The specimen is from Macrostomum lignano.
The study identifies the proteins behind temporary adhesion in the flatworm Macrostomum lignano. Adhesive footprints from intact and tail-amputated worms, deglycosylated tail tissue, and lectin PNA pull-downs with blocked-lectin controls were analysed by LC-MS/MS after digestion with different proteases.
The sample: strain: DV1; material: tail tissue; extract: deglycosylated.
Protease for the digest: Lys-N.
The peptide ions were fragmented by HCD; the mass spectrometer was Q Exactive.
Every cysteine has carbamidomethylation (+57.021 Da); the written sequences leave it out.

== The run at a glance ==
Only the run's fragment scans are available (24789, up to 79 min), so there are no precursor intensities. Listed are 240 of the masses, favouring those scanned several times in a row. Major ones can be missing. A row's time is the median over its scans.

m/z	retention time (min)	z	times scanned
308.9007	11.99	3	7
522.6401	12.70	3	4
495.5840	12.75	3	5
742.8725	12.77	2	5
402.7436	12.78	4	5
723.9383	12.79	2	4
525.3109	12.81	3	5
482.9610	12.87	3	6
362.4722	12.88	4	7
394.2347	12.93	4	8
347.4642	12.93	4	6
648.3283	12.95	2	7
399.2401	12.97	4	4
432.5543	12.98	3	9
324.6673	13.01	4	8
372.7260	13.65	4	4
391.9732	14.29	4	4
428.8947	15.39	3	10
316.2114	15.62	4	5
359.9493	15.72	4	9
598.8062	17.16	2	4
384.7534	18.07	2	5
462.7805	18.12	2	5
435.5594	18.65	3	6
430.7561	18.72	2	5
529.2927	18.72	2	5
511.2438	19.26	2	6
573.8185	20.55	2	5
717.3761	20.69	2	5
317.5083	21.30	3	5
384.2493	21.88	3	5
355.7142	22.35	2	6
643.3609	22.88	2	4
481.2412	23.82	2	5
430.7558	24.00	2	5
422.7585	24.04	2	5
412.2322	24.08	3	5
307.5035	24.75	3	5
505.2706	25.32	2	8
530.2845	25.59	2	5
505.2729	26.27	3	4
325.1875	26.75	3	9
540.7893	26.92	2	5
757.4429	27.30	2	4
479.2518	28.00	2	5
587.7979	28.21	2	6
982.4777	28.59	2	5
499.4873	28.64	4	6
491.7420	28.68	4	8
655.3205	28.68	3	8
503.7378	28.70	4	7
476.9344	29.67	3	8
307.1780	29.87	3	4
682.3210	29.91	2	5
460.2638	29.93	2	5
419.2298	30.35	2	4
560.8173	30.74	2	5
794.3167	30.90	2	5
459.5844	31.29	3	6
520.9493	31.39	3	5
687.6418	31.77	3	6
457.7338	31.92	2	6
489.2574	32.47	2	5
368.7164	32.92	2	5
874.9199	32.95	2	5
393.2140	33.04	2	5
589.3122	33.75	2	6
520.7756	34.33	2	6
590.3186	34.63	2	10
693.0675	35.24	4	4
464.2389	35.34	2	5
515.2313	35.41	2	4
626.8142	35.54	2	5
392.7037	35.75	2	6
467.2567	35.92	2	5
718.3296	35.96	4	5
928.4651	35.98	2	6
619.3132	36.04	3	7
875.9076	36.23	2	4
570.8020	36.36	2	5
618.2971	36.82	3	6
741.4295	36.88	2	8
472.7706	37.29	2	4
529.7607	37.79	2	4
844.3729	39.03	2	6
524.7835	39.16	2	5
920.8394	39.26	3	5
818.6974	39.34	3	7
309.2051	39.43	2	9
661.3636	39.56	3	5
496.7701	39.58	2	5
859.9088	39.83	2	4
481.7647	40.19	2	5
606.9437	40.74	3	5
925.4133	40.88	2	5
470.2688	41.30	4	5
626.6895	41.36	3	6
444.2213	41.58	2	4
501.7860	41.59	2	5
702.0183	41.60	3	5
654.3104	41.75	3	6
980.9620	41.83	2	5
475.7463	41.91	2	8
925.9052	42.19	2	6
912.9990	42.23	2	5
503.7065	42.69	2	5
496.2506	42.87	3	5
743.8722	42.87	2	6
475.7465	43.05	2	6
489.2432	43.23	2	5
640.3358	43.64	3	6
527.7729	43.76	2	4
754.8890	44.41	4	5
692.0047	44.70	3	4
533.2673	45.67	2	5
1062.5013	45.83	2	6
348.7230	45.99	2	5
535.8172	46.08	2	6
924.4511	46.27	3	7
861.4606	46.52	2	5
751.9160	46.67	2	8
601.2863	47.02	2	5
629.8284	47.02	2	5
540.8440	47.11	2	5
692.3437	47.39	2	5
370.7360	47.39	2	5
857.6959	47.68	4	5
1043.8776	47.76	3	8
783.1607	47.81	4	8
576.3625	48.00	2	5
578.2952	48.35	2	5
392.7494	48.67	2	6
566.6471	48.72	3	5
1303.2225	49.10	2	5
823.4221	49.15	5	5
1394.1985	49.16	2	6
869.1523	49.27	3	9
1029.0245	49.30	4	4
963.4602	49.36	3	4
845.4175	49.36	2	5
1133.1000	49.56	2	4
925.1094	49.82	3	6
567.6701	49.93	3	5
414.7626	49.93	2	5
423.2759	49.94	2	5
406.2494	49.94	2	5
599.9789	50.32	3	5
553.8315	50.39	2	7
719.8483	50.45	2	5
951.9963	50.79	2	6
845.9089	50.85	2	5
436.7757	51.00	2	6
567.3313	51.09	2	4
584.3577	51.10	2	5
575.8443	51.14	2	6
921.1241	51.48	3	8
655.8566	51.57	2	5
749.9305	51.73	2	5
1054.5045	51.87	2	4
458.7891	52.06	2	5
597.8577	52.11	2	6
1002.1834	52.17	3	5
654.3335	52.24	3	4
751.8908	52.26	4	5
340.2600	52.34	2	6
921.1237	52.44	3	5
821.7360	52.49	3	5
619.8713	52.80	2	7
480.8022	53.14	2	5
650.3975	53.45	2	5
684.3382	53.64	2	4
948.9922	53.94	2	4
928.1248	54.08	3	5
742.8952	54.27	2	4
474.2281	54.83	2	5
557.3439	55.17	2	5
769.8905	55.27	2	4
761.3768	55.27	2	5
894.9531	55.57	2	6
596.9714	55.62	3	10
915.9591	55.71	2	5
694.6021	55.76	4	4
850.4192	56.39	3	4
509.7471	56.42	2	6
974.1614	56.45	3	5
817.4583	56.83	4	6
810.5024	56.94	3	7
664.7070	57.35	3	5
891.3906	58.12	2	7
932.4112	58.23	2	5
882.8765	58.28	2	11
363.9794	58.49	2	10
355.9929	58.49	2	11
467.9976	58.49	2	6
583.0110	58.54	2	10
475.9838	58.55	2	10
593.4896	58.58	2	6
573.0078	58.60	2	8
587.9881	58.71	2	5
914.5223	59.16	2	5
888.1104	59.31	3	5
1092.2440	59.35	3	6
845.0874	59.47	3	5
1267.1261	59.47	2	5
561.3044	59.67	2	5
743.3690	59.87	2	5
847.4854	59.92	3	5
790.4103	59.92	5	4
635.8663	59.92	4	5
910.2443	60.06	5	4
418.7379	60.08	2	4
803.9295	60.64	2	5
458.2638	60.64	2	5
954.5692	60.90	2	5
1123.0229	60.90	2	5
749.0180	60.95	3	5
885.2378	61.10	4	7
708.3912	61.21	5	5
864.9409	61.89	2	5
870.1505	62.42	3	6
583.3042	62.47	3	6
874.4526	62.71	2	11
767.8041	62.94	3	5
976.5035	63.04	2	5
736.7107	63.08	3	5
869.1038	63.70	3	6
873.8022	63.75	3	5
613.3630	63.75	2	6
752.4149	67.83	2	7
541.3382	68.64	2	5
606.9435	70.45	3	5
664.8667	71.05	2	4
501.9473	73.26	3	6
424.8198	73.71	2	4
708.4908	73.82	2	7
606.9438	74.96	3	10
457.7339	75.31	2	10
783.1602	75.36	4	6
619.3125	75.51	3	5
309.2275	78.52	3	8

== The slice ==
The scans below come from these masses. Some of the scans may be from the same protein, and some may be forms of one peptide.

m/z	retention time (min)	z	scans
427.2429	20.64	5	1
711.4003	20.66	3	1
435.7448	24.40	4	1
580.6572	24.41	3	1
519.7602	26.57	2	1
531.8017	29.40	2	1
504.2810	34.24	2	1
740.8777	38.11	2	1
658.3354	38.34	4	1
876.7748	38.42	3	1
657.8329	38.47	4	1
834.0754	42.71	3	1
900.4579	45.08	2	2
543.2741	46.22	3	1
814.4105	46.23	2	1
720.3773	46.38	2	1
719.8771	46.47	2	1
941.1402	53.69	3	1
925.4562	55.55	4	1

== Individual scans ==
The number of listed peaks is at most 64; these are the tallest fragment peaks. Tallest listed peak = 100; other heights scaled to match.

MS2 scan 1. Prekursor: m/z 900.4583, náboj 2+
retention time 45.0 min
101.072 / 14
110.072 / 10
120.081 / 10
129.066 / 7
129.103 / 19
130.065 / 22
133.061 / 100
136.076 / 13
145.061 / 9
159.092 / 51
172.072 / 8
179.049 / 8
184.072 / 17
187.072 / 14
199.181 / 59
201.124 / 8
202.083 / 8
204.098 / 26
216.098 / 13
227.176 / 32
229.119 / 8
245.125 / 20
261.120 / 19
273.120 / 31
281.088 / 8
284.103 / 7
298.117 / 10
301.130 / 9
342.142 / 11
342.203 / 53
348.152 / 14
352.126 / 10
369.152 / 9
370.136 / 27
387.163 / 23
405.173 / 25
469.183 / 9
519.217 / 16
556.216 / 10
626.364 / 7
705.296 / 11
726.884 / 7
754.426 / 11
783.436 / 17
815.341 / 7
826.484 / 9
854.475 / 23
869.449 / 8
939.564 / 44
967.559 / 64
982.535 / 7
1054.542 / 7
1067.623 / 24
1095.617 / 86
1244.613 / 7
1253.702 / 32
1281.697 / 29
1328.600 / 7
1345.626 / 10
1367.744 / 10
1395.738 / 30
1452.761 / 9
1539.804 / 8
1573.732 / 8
Plausible peptides:
* ILDLGDRAIQWNGSGAN (prob. 99%)
Protein: Gelsolin (A0A1I8GIF7)
Assignments: 133.061 [y1] | 1095.617 [b10] | 967.559 [b9] | 199.181 [a2] | 342.203 [b3] | 159.092 [W immonium] | 939.564 [a9] | 1253.702 [a11] | 227.176 [b2] | 273.120 [internal-GSGA] | 1395.738 [b12] | 1281.697 [b11] | 204.098 [y2] | 405.173 [y5] | 1067.623 [a10] | 854.475 [b8] | 387.163 [y5-H2O] | 261.120 [y3] | 184.072 [internal-GSG-H2O] | 783.436 [b7] | 519.217 [y6] | 187.072 [y2-NH3] | 101.072 [Q immonium] | 348.152 [y4] | 216.098 [internal-SGA] | 705.296 [y7] | 1345.626 [y13] | 1367.744 [a12] | 301.130 [internal-WN] | 1452.761 [b13] | 145.061 [internal-GS] | 826.484 [a8] | 172.072 [internal-NG] | 229.119 [internal-LD] | 1573.732 [y15] | 1539.804 [b14] | 202.083 [internal-GSG] | 201.124 [internal-LD-CO] | 129.066 [internal-GA] | 815.341 [y8-H2O] | 1328.600 [y13-NH3] | 726.884 [b13²⁺]

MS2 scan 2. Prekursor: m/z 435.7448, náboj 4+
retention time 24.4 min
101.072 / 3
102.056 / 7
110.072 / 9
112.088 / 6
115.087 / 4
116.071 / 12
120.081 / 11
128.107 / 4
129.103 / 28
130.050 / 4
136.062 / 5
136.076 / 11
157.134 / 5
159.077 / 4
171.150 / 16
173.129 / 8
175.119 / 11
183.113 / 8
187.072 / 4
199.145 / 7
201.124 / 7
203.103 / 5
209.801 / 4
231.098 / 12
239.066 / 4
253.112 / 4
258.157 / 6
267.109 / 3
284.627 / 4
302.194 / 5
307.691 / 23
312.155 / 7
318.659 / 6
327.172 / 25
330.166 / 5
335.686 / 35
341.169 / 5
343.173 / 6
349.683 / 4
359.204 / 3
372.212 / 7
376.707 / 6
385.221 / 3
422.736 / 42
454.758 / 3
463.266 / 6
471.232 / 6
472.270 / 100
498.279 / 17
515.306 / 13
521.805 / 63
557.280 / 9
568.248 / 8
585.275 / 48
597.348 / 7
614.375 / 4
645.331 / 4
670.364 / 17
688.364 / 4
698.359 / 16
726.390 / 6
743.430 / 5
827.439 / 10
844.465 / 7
Plausible peptides:
* GERQNIVVTEVPRSR (prob. 99%)
Protein: Gelsolin (A0A1I8GIF7)
Assignments: 472.270 [y8²⁺] | 521.805 [y9²⁺] | 585.275 [b5] | 422.736 [y7²⁺] | 307.691 [y5²⁺] | 498.279 [y4-NH3] | 670.364 [a6] | 698.359 [b6] | 171.150 [internal-VV-CO] | 515.306 [y4] | 231.098 [internal-TE] | 175.119 [y1] | 827.439 [y7-NH3] | 557.280 [a5] | 568.248 [b5-NH3] | 183.113 [internal-VT-H2O] | 173.129 [internal-VT-CO] | 102.056 [E immonium] | 844.465 [y7] | 372.212 [y6²⁺] | 201.124 [internal-VT] | 312.155 [internal-VTE-H2O] | 199.145 [internal-VV] | 597.348 [y5-NH3] | 112.088 [R-NH3 immonium] | 471.232 [b4] | 258.157 [y4²⁺] | 726.390 [y6-NH3] | 463.266 [y8-H2O²⁺] | 343.173 [b3] | 341.169 [b6-NH3²⁺] | 203.103 [internal-TE-CO] | 330.166 [internal-VTE] | 284.627 [b5-NH3²⁺] | 159.077 [a2] | 614.375 [y5] | 349.683 [b6²⁺] | 187.072 [b2] | 101.072 [Q immonium]

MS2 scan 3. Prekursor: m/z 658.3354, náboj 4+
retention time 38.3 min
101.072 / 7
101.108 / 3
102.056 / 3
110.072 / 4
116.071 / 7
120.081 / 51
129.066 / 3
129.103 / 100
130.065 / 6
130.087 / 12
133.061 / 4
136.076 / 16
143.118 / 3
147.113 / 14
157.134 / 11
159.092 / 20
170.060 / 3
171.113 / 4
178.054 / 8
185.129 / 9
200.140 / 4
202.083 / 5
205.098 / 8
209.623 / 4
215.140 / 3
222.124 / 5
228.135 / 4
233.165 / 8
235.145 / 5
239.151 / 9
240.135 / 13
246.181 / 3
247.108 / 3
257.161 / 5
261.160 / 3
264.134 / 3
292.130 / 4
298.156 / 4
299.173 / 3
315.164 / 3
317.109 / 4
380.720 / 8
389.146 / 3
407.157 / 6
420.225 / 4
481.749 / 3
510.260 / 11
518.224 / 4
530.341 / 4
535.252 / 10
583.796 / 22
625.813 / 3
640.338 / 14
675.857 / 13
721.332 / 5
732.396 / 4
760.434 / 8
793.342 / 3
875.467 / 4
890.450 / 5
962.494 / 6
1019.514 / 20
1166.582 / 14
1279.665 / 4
Plausible peptides:
* KQYDWKDSNLALFGSDTERQVK picked at isotope +2 (prob. 99%)
Protein: Gelsolin (A0A1I8GIF7)
Assignments: 129.103 [y1-H2O] | 120.081 [F immonium] | 583.796 [y10²⁺] | 159.092 [W immonium] | 1019.514 [y9] | 136.076 [Y immonium] | 147.113 [y1] | 640.338 [y11²⁺] | 1166.582 [y10] | 675.857 [y12²⁺] | 240.135 [b2-NH3] | 130.087 [y1-NH3] | 157.134 [internal-LA-CO] | 510.260 [y9²⁺] | 535.252 [b4] | 185.129 [internal-LA] | 239.151 [b2-H2O] | 380.720 [y6²⁺] | 760.434 [y6] | 205.098 [internal-FG] | 233.165 [internal-LF-CO] | 101.072 [Q immonium] | 407.157 [internal-QYD] | 962.494 [y8] | 721.332 [b5] | 202.083 [internal-SN] | 890.450 [y16²⁺] | 257.161 [b2] | 530.341 [y4] | 732.396 [y13²⁺] | 1279.665 [y11] | 228.135 [internal-NL] | 200.140 [internal-NL-CO] | 292.130 [internal-QY] | 317.109 [internal-DSN] | 420.225 [b3] | 875.467 [y7] | 518.224 [b4-NH3] | 481.749 [y8²⁺] | 101.108 [a1] | 246.181 [y2] | 102.056 [E immonium] | 299.173 [internal-NLA] | 625.813 [y21⁴⁺] | 261.160 [internal-LF] | 264.134 [internal-QY-CO] | 315.164 [internal-SNL]

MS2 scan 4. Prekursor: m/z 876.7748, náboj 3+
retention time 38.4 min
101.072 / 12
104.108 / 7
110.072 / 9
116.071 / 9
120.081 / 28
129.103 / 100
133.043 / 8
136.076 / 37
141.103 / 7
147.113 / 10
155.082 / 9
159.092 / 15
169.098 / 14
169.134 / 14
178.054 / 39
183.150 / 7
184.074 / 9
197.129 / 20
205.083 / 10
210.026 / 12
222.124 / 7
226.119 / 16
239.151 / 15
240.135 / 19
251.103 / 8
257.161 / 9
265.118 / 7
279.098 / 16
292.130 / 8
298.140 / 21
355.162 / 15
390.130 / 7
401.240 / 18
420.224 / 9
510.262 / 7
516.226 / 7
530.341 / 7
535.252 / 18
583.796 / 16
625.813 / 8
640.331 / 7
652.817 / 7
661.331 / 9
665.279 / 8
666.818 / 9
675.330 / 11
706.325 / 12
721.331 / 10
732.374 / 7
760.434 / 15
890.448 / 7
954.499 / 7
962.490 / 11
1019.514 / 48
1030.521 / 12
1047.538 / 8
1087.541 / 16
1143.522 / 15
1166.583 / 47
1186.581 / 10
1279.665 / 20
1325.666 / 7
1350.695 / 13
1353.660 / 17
Plausible peptides:
* KQYDWKDSNLALFGSDTERQVK (prob. 99%)
Protein: Gelsolin (A0A1I8GIF7)
Assignments: 129.103 [y1-H2O] | 1019.514 [y9] | 1166.583 [y10] | 136.076 [Y immonium] | 120.081 [F immonium] | 1279.665 [y11] | 240.135 [b2-NH3] | 535.252 [b4] | 583.796 [y10²⁺] | 279.098 [internal-YD] | 239.151 [b2-H2O] | 760.434 [y6] | 159.092 [W immonium] | 1350.695 [y12] | 101.072 [Q immonium] | 962.490 [y8] | 675.330 [b11²⁺] | 721.331 [b5] | 1186.581 [y20²⁺] | 147.113 [y1] | 420.224 [b3] | 666.818 [b11-NH3²⁺] | 257.161 [b2] | 1047.538 [y18²⁺] | 251.103 [internal-YD-CO] | 292.130 [internal-QY] | 640.331 [y11²⁺] | 530.341 [y4] | 510.262 [y9²⁺] | 954.499 [y17²⁺] | 890.448 [y16²⁺]

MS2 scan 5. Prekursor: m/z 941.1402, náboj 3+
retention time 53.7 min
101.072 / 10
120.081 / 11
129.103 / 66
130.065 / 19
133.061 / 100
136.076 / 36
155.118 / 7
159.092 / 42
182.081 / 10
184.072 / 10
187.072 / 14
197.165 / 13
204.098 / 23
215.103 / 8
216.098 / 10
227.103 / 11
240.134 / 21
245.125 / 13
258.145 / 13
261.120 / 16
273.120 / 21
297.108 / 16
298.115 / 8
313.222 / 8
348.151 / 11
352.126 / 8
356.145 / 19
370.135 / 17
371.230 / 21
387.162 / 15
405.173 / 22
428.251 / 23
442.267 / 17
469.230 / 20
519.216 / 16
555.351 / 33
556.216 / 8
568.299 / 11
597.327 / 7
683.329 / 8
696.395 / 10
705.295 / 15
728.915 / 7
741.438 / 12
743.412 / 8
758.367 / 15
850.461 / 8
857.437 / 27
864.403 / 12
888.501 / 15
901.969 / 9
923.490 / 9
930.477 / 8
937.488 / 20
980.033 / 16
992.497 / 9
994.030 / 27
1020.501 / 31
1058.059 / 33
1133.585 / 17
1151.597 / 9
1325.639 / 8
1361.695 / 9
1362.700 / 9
Plausible peptides:
* KALDNTDVYILDLGDRAIQWNGSGAN picked at isotope +2 (prob. 99%)
Protein: Gelsolin (A0A1I8GIF7)
Assignments: 133.061 [y1] | 159.092 [W immonium] | 136.076 [Y immonium] | 1058.059 [b19²⁺] | 1020.501 [b9] | 994.030 [b18²⁺] | 857.437 [b8] | 204.098 [y2] | 428.251 [b4] | 405.173 [y5] | 273.120 [internal-GSGA] | 937.488 [b17²⁺] | 1133.585 [b10] | 261.120 [y3] | 519.216 [y6] | 758.367 [b7] | 705.295 [y7] | 387.162 [y5-H2O] | 187.072 [y2-NH3] | 348.151 [y4] | 216.098 [internal-NT] | 101.072 [Q immonium] | 1362.700 [b12 13C] | 1361.695 [b12] | 901.969 [b16²⁺] | 313.222 [b3] | 215.103 [internal-DV]

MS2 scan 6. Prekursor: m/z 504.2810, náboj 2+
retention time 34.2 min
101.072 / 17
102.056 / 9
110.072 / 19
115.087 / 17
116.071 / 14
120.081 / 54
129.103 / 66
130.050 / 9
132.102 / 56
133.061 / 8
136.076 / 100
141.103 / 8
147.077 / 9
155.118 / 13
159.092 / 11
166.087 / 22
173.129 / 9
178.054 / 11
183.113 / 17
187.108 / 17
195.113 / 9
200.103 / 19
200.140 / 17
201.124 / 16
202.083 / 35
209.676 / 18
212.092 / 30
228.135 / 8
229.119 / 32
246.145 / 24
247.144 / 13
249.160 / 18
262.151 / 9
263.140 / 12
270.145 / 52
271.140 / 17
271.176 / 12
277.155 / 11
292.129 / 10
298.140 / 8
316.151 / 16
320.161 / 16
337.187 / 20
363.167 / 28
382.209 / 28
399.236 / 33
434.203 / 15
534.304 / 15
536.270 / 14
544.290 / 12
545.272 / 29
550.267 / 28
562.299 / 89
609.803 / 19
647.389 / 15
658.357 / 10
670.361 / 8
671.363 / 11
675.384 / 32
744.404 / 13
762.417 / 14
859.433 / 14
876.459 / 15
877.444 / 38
Plausible peptides:
* KAAQYLSNL (prob. 99%)
Protein: Gelsolin (A0A1I8GIF7)
Assignments: 136.076 [Y immonium] | 562.299 [b5] | 132.102 [y1] | 202.083 [internal-SN] | 399.236 [b4] | 229.119 [y2-NH3] | 675.384 [b6] | 545.272 [b5-NH3] | 382.209 [b4-NH3] | 363.167 [internal-AQY] | 246.145 [y2] | 200.103 [internal-AQ] | 249.160 [internal-YL-CO] | 101.072 [Q immonium] | 200.140 [b2] | 183.113 [b2-NH3] | 271.140 [internal-AAQ] | 201.124 [internal-LS] | 316.151 [y3-NH3] | 534.304 [a5] | 434.203 [internal-AAQY] | 876.459 [b8] | 647.389 [a6] | 859.433 [b8-NH3] | 762.417 [b7] | 744.404 [b7-H2O] | 271.176 [b3] | 544.290 [b5-H2O] | 277.155 [internal-YL] | 658.357 [b6-NH3] | 292.129 [internal-QY] | 173.129 [internal-LS-CO] | 228.135 [y2-H2O]

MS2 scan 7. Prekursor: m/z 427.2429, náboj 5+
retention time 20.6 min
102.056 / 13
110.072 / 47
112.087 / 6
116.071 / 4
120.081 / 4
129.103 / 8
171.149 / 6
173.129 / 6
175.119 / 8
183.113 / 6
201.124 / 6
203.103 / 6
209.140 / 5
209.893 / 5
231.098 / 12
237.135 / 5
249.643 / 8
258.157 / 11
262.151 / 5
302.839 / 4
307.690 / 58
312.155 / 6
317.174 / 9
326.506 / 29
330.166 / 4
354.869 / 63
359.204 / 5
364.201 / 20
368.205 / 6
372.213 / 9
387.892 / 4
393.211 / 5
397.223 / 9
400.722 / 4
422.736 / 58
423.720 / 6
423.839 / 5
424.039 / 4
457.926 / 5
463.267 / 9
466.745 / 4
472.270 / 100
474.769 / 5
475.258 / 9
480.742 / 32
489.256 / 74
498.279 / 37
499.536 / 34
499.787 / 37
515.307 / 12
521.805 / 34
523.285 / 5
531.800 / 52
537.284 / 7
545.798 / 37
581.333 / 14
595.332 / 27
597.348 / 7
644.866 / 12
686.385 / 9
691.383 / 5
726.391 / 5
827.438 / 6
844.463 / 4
Against scan 2, the neutral mass is about 392.23 Da heavier. The peaks in common include that scan's y4, y4²⁺, y5²⁺, y6²⁺, y7, y7²⁺, y8²⁺ and y9²⁺. Shifted by that mass, divided by the ion's charge: that scan's b6²⁺ to 545.798 (b9²⁺ here).
Plausible peptides:
* HVRGERQNIVVTEVPRSR (prob. 99%)
Protein: Gelsolin (A0A1I8GIF7)
Assignments: 472.270 [y8²⁺] | 489.256 [b8²⁺] | 422.736 [y7²⁺] | 307.690 [y5²⁺] | 110.072 [H immonium] | 498.279 [y4-NH3] | 545.798 [b9²⁺] | 521.805 [y9²⁺] | 480.742 [b8-NH3²⁺] | 326.506 [b8³⁺] | 595.332 [b10²⁺] | 364.201 [b9³⁺] | 102.056 [E immonium] | 231.098 [internal-TE] | 515.307 [y4] | 644.866 [b11²⁺] | 258.157 [y4²⁺] | 397.223 [b10³⁺] | 686.385 [b12-H2O²⁺] | 463.267 [y8-H2O²⁺] | 372.213 [y6²⁺] | 249.643 [y4-NH3²⁺] | 175.119 [y1] | 537.284 [b9-NH3²⁺] | 597.348 [y5-NH3] | 827.438 [y7-NH3] | 203.103 [internal-TE-CO] | 112.087 [R-NH3 immonium] | 173.129 [internal-VT-CO] | 368.205 [b6²⁺] | 201.124 [internal-VT] | 183.113 [internal-VT-H2O] | 423.720 [b7-NH3²⁺] | 312.155 [internal-VTE-H2O] | 209.140 [a2] | 726.391 [y6-NH3] | 262.151 [y2] | 423.839 [precursor-NH3⁵⁺] | 237.135 [b2] | 330.166 [internal-VTE] | 424.039 [precursor-NH3⁵⁺ 13C] | 844.463 [y7]

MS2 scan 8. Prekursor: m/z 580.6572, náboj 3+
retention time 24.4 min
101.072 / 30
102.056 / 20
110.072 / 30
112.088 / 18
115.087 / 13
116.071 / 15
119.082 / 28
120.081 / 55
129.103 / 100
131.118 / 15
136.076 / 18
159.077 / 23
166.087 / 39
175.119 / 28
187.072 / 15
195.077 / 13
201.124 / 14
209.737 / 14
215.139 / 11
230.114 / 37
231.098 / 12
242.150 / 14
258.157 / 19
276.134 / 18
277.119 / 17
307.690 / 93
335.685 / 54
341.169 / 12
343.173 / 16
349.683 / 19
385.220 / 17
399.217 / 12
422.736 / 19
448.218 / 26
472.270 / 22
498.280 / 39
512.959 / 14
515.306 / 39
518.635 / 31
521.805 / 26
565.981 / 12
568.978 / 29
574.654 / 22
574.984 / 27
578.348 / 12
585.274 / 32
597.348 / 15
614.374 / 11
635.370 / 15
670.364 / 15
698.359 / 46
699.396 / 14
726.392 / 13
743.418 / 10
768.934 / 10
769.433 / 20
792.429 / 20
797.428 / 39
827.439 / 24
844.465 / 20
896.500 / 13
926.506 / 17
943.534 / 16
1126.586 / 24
The same neutral mass as scan 2, in a different charge state and at about the same time. The peaks in common include that scan's y4, y4²⁺, y5, y5²⁺, y7, y7²⁺, y8²⁺ and y9²⁺.
Plausible peptides:
* GERQNIVVTEVPRSR (prob. 99%)
Protein: Gelsolin (A0A1I8GIF7)
Assignments: 307.690 [y5²⁺] | 698.359 [b6] | 498.280 [y4-NH3] | 797.428 [b7] | 515.306 [y4] | 585.274 [b5] | 518.635 [y13³⁺] | 101.072 [Q immonium] | 175.119 [y1] | 574.984 [precursor-NH3³⁺] | 521.805 [y9²⁺] | 827.439 [y7-NH3] | 1126.586 [b10] | 159.077 [a2] | 472.270 [y8²⁺] | 574.654 [precursor-H2O³⁺] | 102.056 [E immonium] | 844.465 [y7] | 769.433 [a7] | 422.736 [y7²⁺] | 258.157 [y4²⁺] | 349.683 [b6²⁺] | 112.088 [R-NH3 immonium] | 926.506 [y8-NH3] | 343.173 [b3] | 943.534 [y8] | 187.072 [b2] | 635.370 [y11²⁺] | 597.348 [y5-NH3] | 670.364 [a6] | 699.396 [y12²⁺] | 201.124 [internal-VT] | 726.392 [y6-NH3] | 896.500 [b8] | 578.348 [y10²⁺] | 231.098 [internal-TE] | 341.169 [b6-NH3²⁺] | 399.217 [b7²⁺] | 614.374 [y5] | 768.934 [y13-NH3²⁺] | 743.418 [y6]

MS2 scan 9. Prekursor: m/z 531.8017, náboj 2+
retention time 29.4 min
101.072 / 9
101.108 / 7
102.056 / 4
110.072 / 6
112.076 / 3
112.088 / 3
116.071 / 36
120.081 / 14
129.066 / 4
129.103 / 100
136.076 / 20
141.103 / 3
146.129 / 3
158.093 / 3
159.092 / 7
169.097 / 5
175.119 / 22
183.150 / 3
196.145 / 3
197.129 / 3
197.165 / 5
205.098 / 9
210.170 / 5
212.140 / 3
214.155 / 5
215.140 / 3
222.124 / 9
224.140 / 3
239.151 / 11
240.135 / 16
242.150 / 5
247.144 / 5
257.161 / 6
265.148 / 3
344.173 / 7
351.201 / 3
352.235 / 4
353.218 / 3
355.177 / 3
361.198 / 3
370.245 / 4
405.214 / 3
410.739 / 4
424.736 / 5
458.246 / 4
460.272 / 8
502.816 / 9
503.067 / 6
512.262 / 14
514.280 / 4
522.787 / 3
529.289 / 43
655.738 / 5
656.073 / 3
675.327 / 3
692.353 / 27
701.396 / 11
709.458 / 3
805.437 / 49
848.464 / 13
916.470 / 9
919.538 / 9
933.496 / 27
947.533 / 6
Plausible peptides:
* KTRTVDFVP (prob. 70%)
Protein: Glutamine synthetase (A0A1I8IP23), if the peptide is right
Assignments: 116.071 [y1] | 120.081 [F immonium] | 848.464 [b7] | 701.396 [b6] | 919.538 [a8] | 101.108 [a1] | 947.533 [b8] | 424.736 [b7²⁺] | 212.140 [b2-H2O] | 215.140 [y2] | 197.129 [y2-H2O] | 112.088 [R-NH3 immonium] | 351.201 [b6²⁺]
Another precursor seems to contribute: KQLYPAWR/2 at m/z 531.30, with 175.119 [y1] | 257.161 [b2] | 361.198 [y2] | 370.245 [b3] | 529.289 [y4] | 692.353 [y5] | 805.437 [y6] | 933.496 [y7]

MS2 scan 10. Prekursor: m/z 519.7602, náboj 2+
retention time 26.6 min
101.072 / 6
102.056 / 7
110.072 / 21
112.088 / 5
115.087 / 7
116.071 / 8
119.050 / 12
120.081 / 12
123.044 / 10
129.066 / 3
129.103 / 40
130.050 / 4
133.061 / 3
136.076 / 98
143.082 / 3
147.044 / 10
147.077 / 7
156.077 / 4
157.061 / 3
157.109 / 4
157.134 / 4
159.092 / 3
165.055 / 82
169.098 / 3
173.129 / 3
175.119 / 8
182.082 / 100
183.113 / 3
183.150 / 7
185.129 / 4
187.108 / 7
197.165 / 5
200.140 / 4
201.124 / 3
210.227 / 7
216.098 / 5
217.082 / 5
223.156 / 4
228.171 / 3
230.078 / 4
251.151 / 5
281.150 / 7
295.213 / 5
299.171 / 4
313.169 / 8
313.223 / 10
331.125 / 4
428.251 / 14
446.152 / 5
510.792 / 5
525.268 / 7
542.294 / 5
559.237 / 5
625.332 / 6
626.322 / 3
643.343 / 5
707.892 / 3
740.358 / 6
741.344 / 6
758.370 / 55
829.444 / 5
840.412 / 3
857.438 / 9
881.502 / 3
Plausible peptides:
* KALDNTDVY (prob. 99%)
Protein: Gelsolin (A0A1I8GIF7)
Assignments: 182.082 [y1] | 136.076 [Y immonium] | 758.370 [b7] | 428.251 [b4] | 313.223 [b3] | 857.438 [b8] | 313.169 [b6-H2O²⁺] | 281.150 [y2] | 525.268 [b5-NH3] | 741.344 [b7-NH3] | 740.358 [b7-H2O] | 625.332 [b6-H2O] | 295.213 [b3-H2O] | 643.343 [b6] | 446.152 [internal-DNTD] | 542.294 [b5] | 216.098 [internal-NT] | 829.444 [a8] | 217.082 [internal-TD] | 200.140 [b2] | 185.129 [internal-AL] | 331.125 [internal-DNT] | 230.078 [internal-DN] | 157.134 [internal-AL-CO] | 626.322 [b6-NH3] | 183.113 [b2-NH3] | 840.412 [b8-NH3]

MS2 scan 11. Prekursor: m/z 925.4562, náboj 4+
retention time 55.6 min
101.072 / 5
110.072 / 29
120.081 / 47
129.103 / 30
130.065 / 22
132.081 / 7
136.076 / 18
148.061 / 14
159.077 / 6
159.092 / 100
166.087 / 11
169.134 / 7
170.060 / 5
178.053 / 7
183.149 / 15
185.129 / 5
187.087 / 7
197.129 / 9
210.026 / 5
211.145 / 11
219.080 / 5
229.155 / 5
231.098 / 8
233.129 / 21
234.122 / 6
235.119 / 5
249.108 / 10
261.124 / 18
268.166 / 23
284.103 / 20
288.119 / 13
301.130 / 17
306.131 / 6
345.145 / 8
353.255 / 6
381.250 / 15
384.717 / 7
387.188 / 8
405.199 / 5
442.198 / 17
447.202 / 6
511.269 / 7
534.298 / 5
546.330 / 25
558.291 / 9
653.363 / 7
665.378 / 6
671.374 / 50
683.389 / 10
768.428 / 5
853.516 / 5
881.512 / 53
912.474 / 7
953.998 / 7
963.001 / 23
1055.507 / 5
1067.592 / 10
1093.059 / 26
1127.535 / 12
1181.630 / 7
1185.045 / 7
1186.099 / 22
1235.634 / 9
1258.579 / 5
Plausible peptides:
* KQATELPIWNFDGSSTGQAEGHNSDVMIHPVALF picked at isotope +2 (prob. 90%)
Protein: Glutamine synthetase (A0A1I8IP23)
Assignments: 159.092 [W immonium] | 881.512 [b8] | 671.374 [b6] | 120.081 [F immonium] | 110.072 [H immonium] | 546.330 [y5] | 268.166 [internal-PVA] | 301.130 [internal-WN] | 183.149 [internal-LP-CO] | 381.250 [internal-PVAL] | 1127.535 [y22²⁺] | 211.145 [internal-LP] | 166.087 [y1] | 683.389 [y6] | 1067.592 [b9] | 197.129 [internal-PV] | 558.291 [b5] | 231.098 [internal-TE] | 169.134 [internal-PV-CO] | 511.269 [internal-PIWN] | 384.717 [b7²⁺] | 1185.045 [y23²⁺] | 653.363 [b6-H2O] | 1181.630 [b10] | 159.077 [internal-TG] | 768.428 [b7] | 185.129 [internal-AL] | 853.516 [a8] | 1055.507 [y20²⁺] | 1258.579 [y24²⁺] | 534.298 [b9²⁺] | 235.119 [internal-HP] | 101.072 [Q immonium]

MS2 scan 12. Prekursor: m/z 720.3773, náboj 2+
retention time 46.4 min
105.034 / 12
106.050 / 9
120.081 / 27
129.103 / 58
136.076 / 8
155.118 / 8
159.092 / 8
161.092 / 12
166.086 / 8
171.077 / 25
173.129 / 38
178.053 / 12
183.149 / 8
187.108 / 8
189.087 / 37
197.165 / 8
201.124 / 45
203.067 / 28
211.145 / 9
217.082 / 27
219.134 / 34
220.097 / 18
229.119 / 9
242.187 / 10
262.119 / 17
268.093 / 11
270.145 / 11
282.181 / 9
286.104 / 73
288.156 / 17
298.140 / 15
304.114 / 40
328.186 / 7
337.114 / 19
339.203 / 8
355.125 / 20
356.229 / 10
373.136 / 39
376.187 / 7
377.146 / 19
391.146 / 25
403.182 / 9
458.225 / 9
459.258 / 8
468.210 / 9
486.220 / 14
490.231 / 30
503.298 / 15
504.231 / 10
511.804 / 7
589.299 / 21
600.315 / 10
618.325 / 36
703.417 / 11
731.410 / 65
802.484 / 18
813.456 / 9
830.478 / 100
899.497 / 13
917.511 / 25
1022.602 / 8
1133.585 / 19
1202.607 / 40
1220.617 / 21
Plausible peptides:
* KLNFDLVSTDSLS picked at isotope +1 (prob. 99%)
Protein: Gelsolin (A0A1I8GIF7)
Assignments: 830.478 [b7] | 286.104 [internal-STD-H2O] | 731.410 [b6] | 201.124 [y2-H2O] | 304.114 [internal-STD] | 1202.607 [b11-H2O] | 189.087 [internal-ST] | 618.325 [b5] | 219.134 [y2] | 490.231 [internal-LNFD] | 203.067 [internal-DS] | 217.082 [internal-TD] | 120.081 [F immonium] | 917.511 [b8] | 391.146 [internal-STDS] | 171.077 [internal-ST-H2O] | 1220.617 [b11] | 377.146 [internal-NFD] | 1133.585 [b10] | 802.484 [a7] | 288.156 [y3-H2O] | 262.119 [internal-NF] | 503.298 [b4] | 899.497 [b8-H2O] | 161.092 [internal-ST-CO] | 703.417 [a6] | 600.315 [b5-H2O] | 356.229 [b3] | 242.187 [b2] | 504.231 [y5-H2O] | 229.119 [internal-DL] | 813.456 [b7-NH3] | 106.050 [y1] | 403.182 [y4-H2O] | 459.258 [b8²⁺] | 339.203 [b3-NH3] | 187.108 [internal-VS] | 328.186 [internal-DLV] | 376.187 [internal-FDL]

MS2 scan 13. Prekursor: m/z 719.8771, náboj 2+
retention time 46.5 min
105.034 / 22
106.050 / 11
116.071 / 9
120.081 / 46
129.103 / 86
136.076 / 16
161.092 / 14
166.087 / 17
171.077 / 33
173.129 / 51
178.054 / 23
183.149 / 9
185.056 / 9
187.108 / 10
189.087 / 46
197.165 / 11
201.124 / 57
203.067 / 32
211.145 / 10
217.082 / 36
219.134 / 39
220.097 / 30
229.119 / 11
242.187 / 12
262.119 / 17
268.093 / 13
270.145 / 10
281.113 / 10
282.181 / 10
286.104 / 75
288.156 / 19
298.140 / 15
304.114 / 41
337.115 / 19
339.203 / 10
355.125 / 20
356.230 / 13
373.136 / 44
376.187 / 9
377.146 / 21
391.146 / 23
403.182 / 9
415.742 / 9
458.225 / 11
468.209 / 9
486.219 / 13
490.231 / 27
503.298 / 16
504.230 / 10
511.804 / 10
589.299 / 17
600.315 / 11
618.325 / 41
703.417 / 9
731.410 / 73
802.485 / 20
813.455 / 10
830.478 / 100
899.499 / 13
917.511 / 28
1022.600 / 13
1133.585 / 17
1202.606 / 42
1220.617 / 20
Plausible peptides:
* KLNFDLVSTDSLS (prob. 99%)
Protein: Gelsolin (A0A1I8GIF7)
Assignments: 830.478 [b7] | 286.104 [internal-STD-H2O] | 731.410 [b6] | 201.124 [y2-H2O] | 120.081 [F immonium] | 1202.606 [b11-H2O] | 618.325 [b5] | 304.114 [internal-STD] | 219.134 [y2] | 917.511 [b8] | 490.231 [internal-LNFD] | 391.146 [internal-STDS] | 377.146 [internal-NFD] | 1220.617 [b11] | 802.485 [a7] | 288.156 [y3-H2O] | 1133.585 [b10] | 503.298 [b4] | 899.499 [b8-H2O] | 356.230 [b3] | 242.187 [b2] | 106.050 [y1] | 600.315 [b5-H2O] | 813.455 [b7-NH3] | 504.230 [y5-H2O] | 339.203 [b3-NH3] | 376.187 [internal-FDL] | 403.182 [y4-H2O] | 703.417 [a6] | 415.742 [b7²⁺]

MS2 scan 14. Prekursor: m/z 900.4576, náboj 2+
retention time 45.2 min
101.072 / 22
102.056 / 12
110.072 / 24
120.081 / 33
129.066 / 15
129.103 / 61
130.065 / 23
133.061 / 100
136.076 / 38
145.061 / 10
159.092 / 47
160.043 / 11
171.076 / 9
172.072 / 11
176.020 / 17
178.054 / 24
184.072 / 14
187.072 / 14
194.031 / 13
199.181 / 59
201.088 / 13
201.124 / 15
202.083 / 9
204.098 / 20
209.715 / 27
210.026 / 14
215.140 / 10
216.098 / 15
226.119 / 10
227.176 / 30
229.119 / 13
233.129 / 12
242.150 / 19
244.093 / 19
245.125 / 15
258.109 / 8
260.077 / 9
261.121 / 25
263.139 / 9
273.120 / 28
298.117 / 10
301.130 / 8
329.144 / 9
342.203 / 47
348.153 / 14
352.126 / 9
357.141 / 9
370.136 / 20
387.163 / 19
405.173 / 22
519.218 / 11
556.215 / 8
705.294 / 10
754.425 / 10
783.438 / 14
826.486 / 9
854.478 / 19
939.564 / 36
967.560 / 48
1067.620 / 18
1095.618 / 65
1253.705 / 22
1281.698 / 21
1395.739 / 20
The same precursor as scan 1 and at about the same time. Shared peaks include scan 1's b12, y1, y2, y3, y4, y5, y6 and y7.
Plausible peptides:
* ILDLGDRAIQWNGSGAN (prob. 99%)
Protein: Gelsolin (A0A1I8GIF7)
Assignments: 133.061 [y1] | 1095.618 [b10] | 199.181 [a2] | 967.560 [b9] | 159.092 [W immonium] | 342.203 [b3] | 939.564 [a9] | 227.176 [b2] | 273.120 [internal-GSGA] | 261.121 [y3] | 1253.705 [a11] | 405.173 [y5] | 101.072 [Q immonium] | 1281.698 [b11] | 204.098 [y2] | 1395.739 [b12] | 244.093 [y3-NH3] | 242.150 [internal-IQ] | 387.163 [y5-H2O] | 854.478 [b8] | 1067.620 [a10] | 201.124 [internal-LD-CO] | 129.066 [internal-GA] | 216.098 [internal-SGA] | 187.072 [y2-NH3] | 184.072 [internal-GSG-H2O] | 348.153 [y4] | 783.438 [b7] | 229.119 [internal-LD] | 172.072 [internal-NG] | 519.218 [y6] | 145.061 [internal-GS] | 705.294 [y7] | 202.083 [internal-GSG] | 826.486 [a8] | 301.130 [internal-WN]

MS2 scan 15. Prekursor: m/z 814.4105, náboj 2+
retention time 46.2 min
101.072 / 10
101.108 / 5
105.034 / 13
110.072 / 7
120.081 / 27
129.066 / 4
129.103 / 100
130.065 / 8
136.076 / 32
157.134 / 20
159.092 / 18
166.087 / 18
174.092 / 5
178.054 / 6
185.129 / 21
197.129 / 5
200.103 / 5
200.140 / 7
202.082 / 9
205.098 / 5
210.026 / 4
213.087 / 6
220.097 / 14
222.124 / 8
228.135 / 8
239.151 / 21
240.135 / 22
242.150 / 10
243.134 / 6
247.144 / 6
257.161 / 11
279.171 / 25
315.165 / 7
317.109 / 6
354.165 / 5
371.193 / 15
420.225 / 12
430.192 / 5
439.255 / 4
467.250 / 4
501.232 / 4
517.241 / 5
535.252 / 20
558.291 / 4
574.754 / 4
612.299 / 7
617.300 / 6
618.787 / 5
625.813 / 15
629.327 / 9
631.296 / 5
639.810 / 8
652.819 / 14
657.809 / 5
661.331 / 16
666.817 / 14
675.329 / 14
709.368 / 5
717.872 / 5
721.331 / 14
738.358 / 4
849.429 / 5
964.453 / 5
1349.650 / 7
Relative to scan 4, the neutral mass is about 1000.50 Da lighter. Recurring here: that scan's b2, b3, b4, b5 and b11²⁺. Moved by the same mass: that scan's y10 to 166.087 (y1 here), y11 to 279.171 (y2 here).
Plausible peptides:
* KQYDWKDSNLALF (prob. 99%)
Protein: Gelsolin (A0A1I8GIF7)
Assignments: 136.076 [Y immonium] | 120.081 [F immonium] | 279.171 [y2] | 240.135 [b2-NH3] | 239.151 [b2-H2O] | 185.129 [internal-LA] | 535.252 [b4] | 157.134 [internal-LA-CO] | 166.087 [y1] | 159.092 [W immonium] | 666.817 [b11-NH3²⁺] | 721.331 [b5] | 675.329 [b11²⁺] | 420.225 [b3] | 257.161 [b2] | 101.072 [Q immonium] | 202.082 [internal-SN] | 639.810 [b10²⁺] | 228.135 [internal-NL] | 1349.650 [b11] | 200.140 [internal-NL-CO] | 315.165 [internal-SNL] | 317.109 [internal-DSN] | 631.296 [b10-NH3²⁺] | 849.429 [b6] | 430.192 [internal-DSNL] | 101.108 [a1] | 517.241 [b4-H2O] | 964.453 [b7] | 574.754 [b9-NH3²⁺]

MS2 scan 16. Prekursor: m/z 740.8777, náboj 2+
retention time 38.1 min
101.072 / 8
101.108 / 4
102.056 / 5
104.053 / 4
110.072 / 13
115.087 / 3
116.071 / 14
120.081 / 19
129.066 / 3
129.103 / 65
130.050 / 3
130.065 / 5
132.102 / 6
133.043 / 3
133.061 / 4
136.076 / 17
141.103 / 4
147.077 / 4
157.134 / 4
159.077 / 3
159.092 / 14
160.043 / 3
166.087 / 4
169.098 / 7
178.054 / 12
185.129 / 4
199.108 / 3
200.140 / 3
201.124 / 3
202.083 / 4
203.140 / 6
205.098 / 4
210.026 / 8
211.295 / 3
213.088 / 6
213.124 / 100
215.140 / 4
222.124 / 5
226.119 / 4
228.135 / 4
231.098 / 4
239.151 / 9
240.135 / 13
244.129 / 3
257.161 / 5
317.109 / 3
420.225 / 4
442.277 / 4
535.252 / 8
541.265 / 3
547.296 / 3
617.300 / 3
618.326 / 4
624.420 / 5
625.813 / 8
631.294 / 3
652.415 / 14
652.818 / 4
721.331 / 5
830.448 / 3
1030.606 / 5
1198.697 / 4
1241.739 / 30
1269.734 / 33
Compared with scan 15, the neutral mass is about 147.07 Da lighter. Recurring here: scan 15's b2, b3, b4 and b5. Shifted by that mass: scan 15's y2 to 132.102 (y1 here).
Plausible peptides:
* KQYDWKDSNLAL (prob. 95%)
Protein: Gelsolin (A0A1I8GIF7)
Assignments: 136.076 [Y immonium] | 159.092 [W immonium] | 240.135 [b2-NH3] | 239.151 [b2-H2O] | 535.252 [b4] | 101.072 [Q immonium] | 203.140 [y2] | 132.102 [y1] | 257.161 [b2] | 721.331 [b5] | 185.129 [y2-H2O] | 101.108 [a1] | 420.225 [b3] | 631.294 [b10-NH3²⁺]

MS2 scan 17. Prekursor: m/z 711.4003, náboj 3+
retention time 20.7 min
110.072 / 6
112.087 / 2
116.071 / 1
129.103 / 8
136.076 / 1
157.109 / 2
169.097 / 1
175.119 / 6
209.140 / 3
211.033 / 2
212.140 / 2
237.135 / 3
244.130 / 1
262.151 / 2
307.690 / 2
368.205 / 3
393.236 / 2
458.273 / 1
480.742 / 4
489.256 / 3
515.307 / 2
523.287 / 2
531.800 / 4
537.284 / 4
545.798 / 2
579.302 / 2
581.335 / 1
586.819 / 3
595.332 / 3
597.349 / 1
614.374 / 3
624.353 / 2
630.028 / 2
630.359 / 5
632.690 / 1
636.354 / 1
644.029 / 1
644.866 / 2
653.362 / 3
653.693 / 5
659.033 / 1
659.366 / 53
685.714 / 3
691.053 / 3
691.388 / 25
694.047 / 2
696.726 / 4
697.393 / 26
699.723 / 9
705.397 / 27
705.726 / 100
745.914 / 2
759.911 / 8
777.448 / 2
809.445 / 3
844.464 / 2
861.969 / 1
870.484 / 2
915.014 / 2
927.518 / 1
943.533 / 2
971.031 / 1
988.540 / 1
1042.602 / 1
The same neutral mass as scan 7, in a different charge state and at about the same time. The peaks in common include that scan's b9²⁺, b10²⁺, b11²⁺, y1, y2, y4, y5²⁺ and y7.
Plausible peptides:
* HVRGERQNIVVTEVPRSR (prob. 99%)
Protein: Gelsolin (A0A1I8GIF7)
Assignments: 705.726 [precursor-NH3³⁺] | 705.397 [precursor-H2O³⁺] | 759.911 [b13²⁺] | 110.072 [H immonium] | 175.119 [y1] | 480.742 [b8-NH3²⁺] | 537.284 [b9-NH3²⁺] | 368.205 [b6²⁺] | 237.135 [b2] | 809.445 [b14²⁺] | 586.819 [b10-NH3²⁺] | 209.140 [a2] | 489.256 [b8²⁺] | 614.374 [y5] | 595.332 [b10²⁺] | 307.690 [y5²⁺] | 262.151 [y2] | 157.109 [y1-H2O] | 644.866 [b11²⁺] | 545.798 [b9²⁺] | 515.307 [y4] | 112.087 [R-NH3 immonium] | 579.302 [b5] | 943.533 [y8] | 844.464 [y7] | 870.484 [y15²⁺] | 777.448 [y13²⁺] | 393.236 [b3] | 636.354 [b11-NH3²⁺] | 632.690 [y16³⁺] | 1042.602 [y9] | 971.031 [b17-NH3²⁺] | 597.349 [y5-NH3] | 927.518 [b16-NH3²⁺] | 861.969 [y15-NH3²⁺]

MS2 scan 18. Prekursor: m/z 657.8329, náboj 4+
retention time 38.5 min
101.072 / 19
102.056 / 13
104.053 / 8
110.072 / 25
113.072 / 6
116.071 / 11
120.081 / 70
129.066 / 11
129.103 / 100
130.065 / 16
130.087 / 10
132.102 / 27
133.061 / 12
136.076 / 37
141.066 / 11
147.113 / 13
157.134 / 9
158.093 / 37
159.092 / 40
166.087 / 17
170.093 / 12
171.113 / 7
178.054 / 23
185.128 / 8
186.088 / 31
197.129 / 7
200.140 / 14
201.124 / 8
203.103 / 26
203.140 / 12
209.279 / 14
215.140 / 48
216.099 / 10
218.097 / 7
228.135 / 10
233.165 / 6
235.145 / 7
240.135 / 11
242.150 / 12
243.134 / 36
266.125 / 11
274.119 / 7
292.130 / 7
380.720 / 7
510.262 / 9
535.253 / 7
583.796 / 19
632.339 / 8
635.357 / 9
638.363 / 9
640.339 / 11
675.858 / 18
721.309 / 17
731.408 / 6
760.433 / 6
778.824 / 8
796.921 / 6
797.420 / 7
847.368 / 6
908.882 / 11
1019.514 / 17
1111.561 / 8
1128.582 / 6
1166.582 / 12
Same neutral mass as scan 4, in a different charge state and at about the same time. The peaks in common include that scan's b4, y1, y6, y9, y9²⁺, y10, y10²⁺ and y11²⁺.
Plausible peptides:
* KQYDWKDSNLALFGSDTERQVK (prob. 90%)
Protein: Gelsolin (A0A1I8GIF7)
Assignments: 129.103 [y1-H2O] | 120.081 [F immonium] | 159.092 [W immonium] | 136.076 [Y immonium] | 101.072 [Q immonium] | 583.796 [y10²⁺] | 675.858 [y12²⁺] | 1019.514 [y9] | 102.056 [E immonium] | 147.113 [y1] | 1166.582 [y10] | 640.339 [y11²⁺] | 240.135 [b2-NH3] | 130.087 [y1-NH3] | 510.262 [y9²⁺] | 380.720 [y6²⁺] | 535.253 [b4] | 292.130 [internal-FGS] | 274.119 [internal-FGS-H2O] | 760.433 [y6]

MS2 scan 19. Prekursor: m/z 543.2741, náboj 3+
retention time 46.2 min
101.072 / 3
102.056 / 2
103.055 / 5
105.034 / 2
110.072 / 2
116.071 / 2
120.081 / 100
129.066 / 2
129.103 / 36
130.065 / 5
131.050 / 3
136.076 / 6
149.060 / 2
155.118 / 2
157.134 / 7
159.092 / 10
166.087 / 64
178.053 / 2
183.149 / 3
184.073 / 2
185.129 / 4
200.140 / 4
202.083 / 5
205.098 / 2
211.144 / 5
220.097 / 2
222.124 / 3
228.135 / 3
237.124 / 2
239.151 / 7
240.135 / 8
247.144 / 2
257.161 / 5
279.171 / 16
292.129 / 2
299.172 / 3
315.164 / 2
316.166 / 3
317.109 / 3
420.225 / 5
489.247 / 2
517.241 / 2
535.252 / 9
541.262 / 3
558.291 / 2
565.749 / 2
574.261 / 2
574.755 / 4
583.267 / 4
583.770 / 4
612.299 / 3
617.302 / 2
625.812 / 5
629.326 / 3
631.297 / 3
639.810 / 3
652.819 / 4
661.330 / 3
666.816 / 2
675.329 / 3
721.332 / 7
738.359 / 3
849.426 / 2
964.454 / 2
The same neutral mass as scan 15, at another charge and at about the same time. Recurring here: scan 15's b4, b5, b6, b7, b10²⁺, b11²⁺, y1 and y2.
Plausible peptides:
* KQYDWKDSNLALF (prob. 99%)
Protein: Gelsolin (A0A1I8GIF7)
Assignments: 120.081 [F immonium] | 166.087 [y1] | 279.171 [y2] | 159.092 [W immonium] | 535.252 [b4] | 240.135 [b2-NH3] | 239.151 [b2-H2O] | 157.134 [internal-LA-CO] | 721.332 [b5] | 136.076 [Y immonium] | 420.225 [b3] | 202.083 [internal-SN] | 257.161 [b2] | 583.770 [b9²⁺ 13C] | 583.267 [b9²⁺] | 574.755 [b9-NH3²⁺] | 185.129 [internal-LA] | 200.140 [internal-NL-CO] | 228.135 [internal-NL] | 101.072 [Q immonium] | 299.172 [internal-NLA] | 631.297 [b10-NH3²⁺] | 639.810 [b10²⁺] | 317.109 [internal-DSN] | 675.329 [b11²⁺] | 666.816 [b11-NH3²⁺] | 315.164 [internal-SNL] | 849.426 [b6] | 574.261 [b9-H2O²⁺] | 292.129 [internal-QY] | 517.241 [b4-H2O] | 184.073 [internal-SN-H2O] | 964.454 [b7]

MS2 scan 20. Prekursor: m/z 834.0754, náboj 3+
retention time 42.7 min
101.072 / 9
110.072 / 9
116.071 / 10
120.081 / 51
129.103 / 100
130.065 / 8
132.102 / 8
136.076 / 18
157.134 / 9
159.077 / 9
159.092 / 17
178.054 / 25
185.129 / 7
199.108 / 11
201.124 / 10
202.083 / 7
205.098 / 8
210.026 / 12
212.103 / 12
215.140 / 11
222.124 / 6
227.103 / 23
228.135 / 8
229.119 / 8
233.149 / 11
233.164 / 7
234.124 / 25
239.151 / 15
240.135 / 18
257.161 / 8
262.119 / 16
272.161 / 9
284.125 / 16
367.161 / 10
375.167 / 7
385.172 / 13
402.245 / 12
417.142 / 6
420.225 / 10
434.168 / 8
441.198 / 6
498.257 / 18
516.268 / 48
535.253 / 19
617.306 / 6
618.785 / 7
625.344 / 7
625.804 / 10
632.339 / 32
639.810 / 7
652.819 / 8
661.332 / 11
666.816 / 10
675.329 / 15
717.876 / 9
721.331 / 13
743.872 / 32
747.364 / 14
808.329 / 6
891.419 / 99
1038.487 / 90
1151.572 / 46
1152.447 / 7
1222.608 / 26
Against scan 18, the neutral mass is about 128.10 Da lighter. Recurring here: scan 18's b4. Shifted by that mass: that scan's y6 to 632.339 (y5 here), y9 to 891.419 (y8 here), y10 to 1038.487 (y9 here).
Plausible peptides:
* KQYDWKDSNLALFGSDTERQV (prob. 99%)
Protein: Gelsolin (A0A1I8GIF7)
Assignments: 891.419 [y8] | 1038.487 [y9] | 120.081 [F immonium] | 1151.572 [y10] | 632.339 [y5] | 1222.608 [y11] | 535.253 [b4] | 240.135 [b2-NH3] | 136.076 [Y immonium] | 159.092 [W immonium] | 239.151 [b2-H2O] | 675.329 [b11²⁺] | 747.364 [y6] | 721.331 [b5] | 402.245 [y3] | 666.816 [b11-NH3²⁺] | 420.225 [b3] | 157.134 [internal-LA-CO] | 101.072 [Q immonium] | 257.161 [b2] | 205.098 [internal-FG] | 228.135 [y2-H2O] | 229.119 [y2-NH3] | 639.810 [b10²⁺] | 185.129 [internal-LA] | 202.083 [internal-SN]

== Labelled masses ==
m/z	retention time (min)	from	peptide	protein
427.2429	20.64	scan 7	HVRGERQNIVVTEVPRSR	Gelsolin (A0A1I8GIF7)
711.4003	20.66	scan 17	HVRGERQNIVVTEVPRSR	Gelsolin (A0A1I8GIF7)
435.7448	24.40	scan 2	GERQNIVVTEVPRSR	Gelsolin (A0A1I8GIF7)
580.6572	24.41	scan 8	GERQNIVVTEVPRSR	Gelsolin (A0A1I8GIF7)
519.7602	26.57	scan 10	KALDNTDVY	Gelsolin (A0A1I8GIF7)
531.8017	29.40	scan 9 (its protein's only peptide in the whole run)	KTRTVDFVP (uncertain)	Glutamine synthetase (A0A1I8IP23), if the peptide is right (rests on one peptide)
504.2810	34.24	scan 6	KAAQYLSNL	Gelsolin (A0A1I8GIF7)
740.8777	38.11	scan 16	KQYDWKDSNLAL	Gelsolin (A0A1I8GIF7)
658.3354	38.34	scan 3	KQYDWKDSNLALFGSDTERQVK picked at isotope +2	Gelsolin (A0A1I8GIF7)
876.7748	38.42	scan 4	KQYDWKDSNLALFGSDTERQVK	Gelsolin (A0A1I8GIF7)
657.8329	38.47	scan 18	KQYDWKDSNLALFGSDTERQVK	Gelsolin (A0A1I8GIF7)
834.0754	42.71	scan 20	KQYDWKDSNLALFGSDTERQV	Gelsolin (A0A1I8GIF7)
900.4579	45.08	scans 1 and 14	ILDLGDRAIQWNGSGAN	Gelsolin (A0A1I8GIF7)
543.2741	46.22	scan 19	KQYDWKDSNLALF	Gelsolin (A0A1I8GIF7)
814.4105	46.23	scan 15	KQYDWKDSNLALF	Gelsolin (A0A1I8GIF7)
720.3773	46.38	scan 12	KLNFDLVSTDSLS picked at isotope +1	Gelsolin (A0A1I8GIF7)
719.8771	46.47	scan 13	KLNFDLVSTDSLS	Gelsolin (A0A1I8GIF7)
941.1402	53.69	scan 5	KALDNTDVYILDLGDRAIQWNGSGAN picked at isotope +2	Gelsolin (A0A1I8GIF7)
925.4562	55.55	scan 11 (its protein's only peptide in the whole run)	KQATELPIWNFDGSSTGQAEGHNSDVMIHPVALF picked at isotope +2	Glutamine synthetase (A0A1I8IP23) (rests on one peptide)

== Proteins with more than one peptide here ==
- Scans 1, 2, 3, 4, 5, 6, 7, 8, 10, 12, 13, 14, 15, 16, 17, 18, 19 and 20: 11 peptides of Gelsolin (A0A1I8GIF7). These scans cover residues 5-26, 167-210, 216-224 and 282-294 of its 365 residues.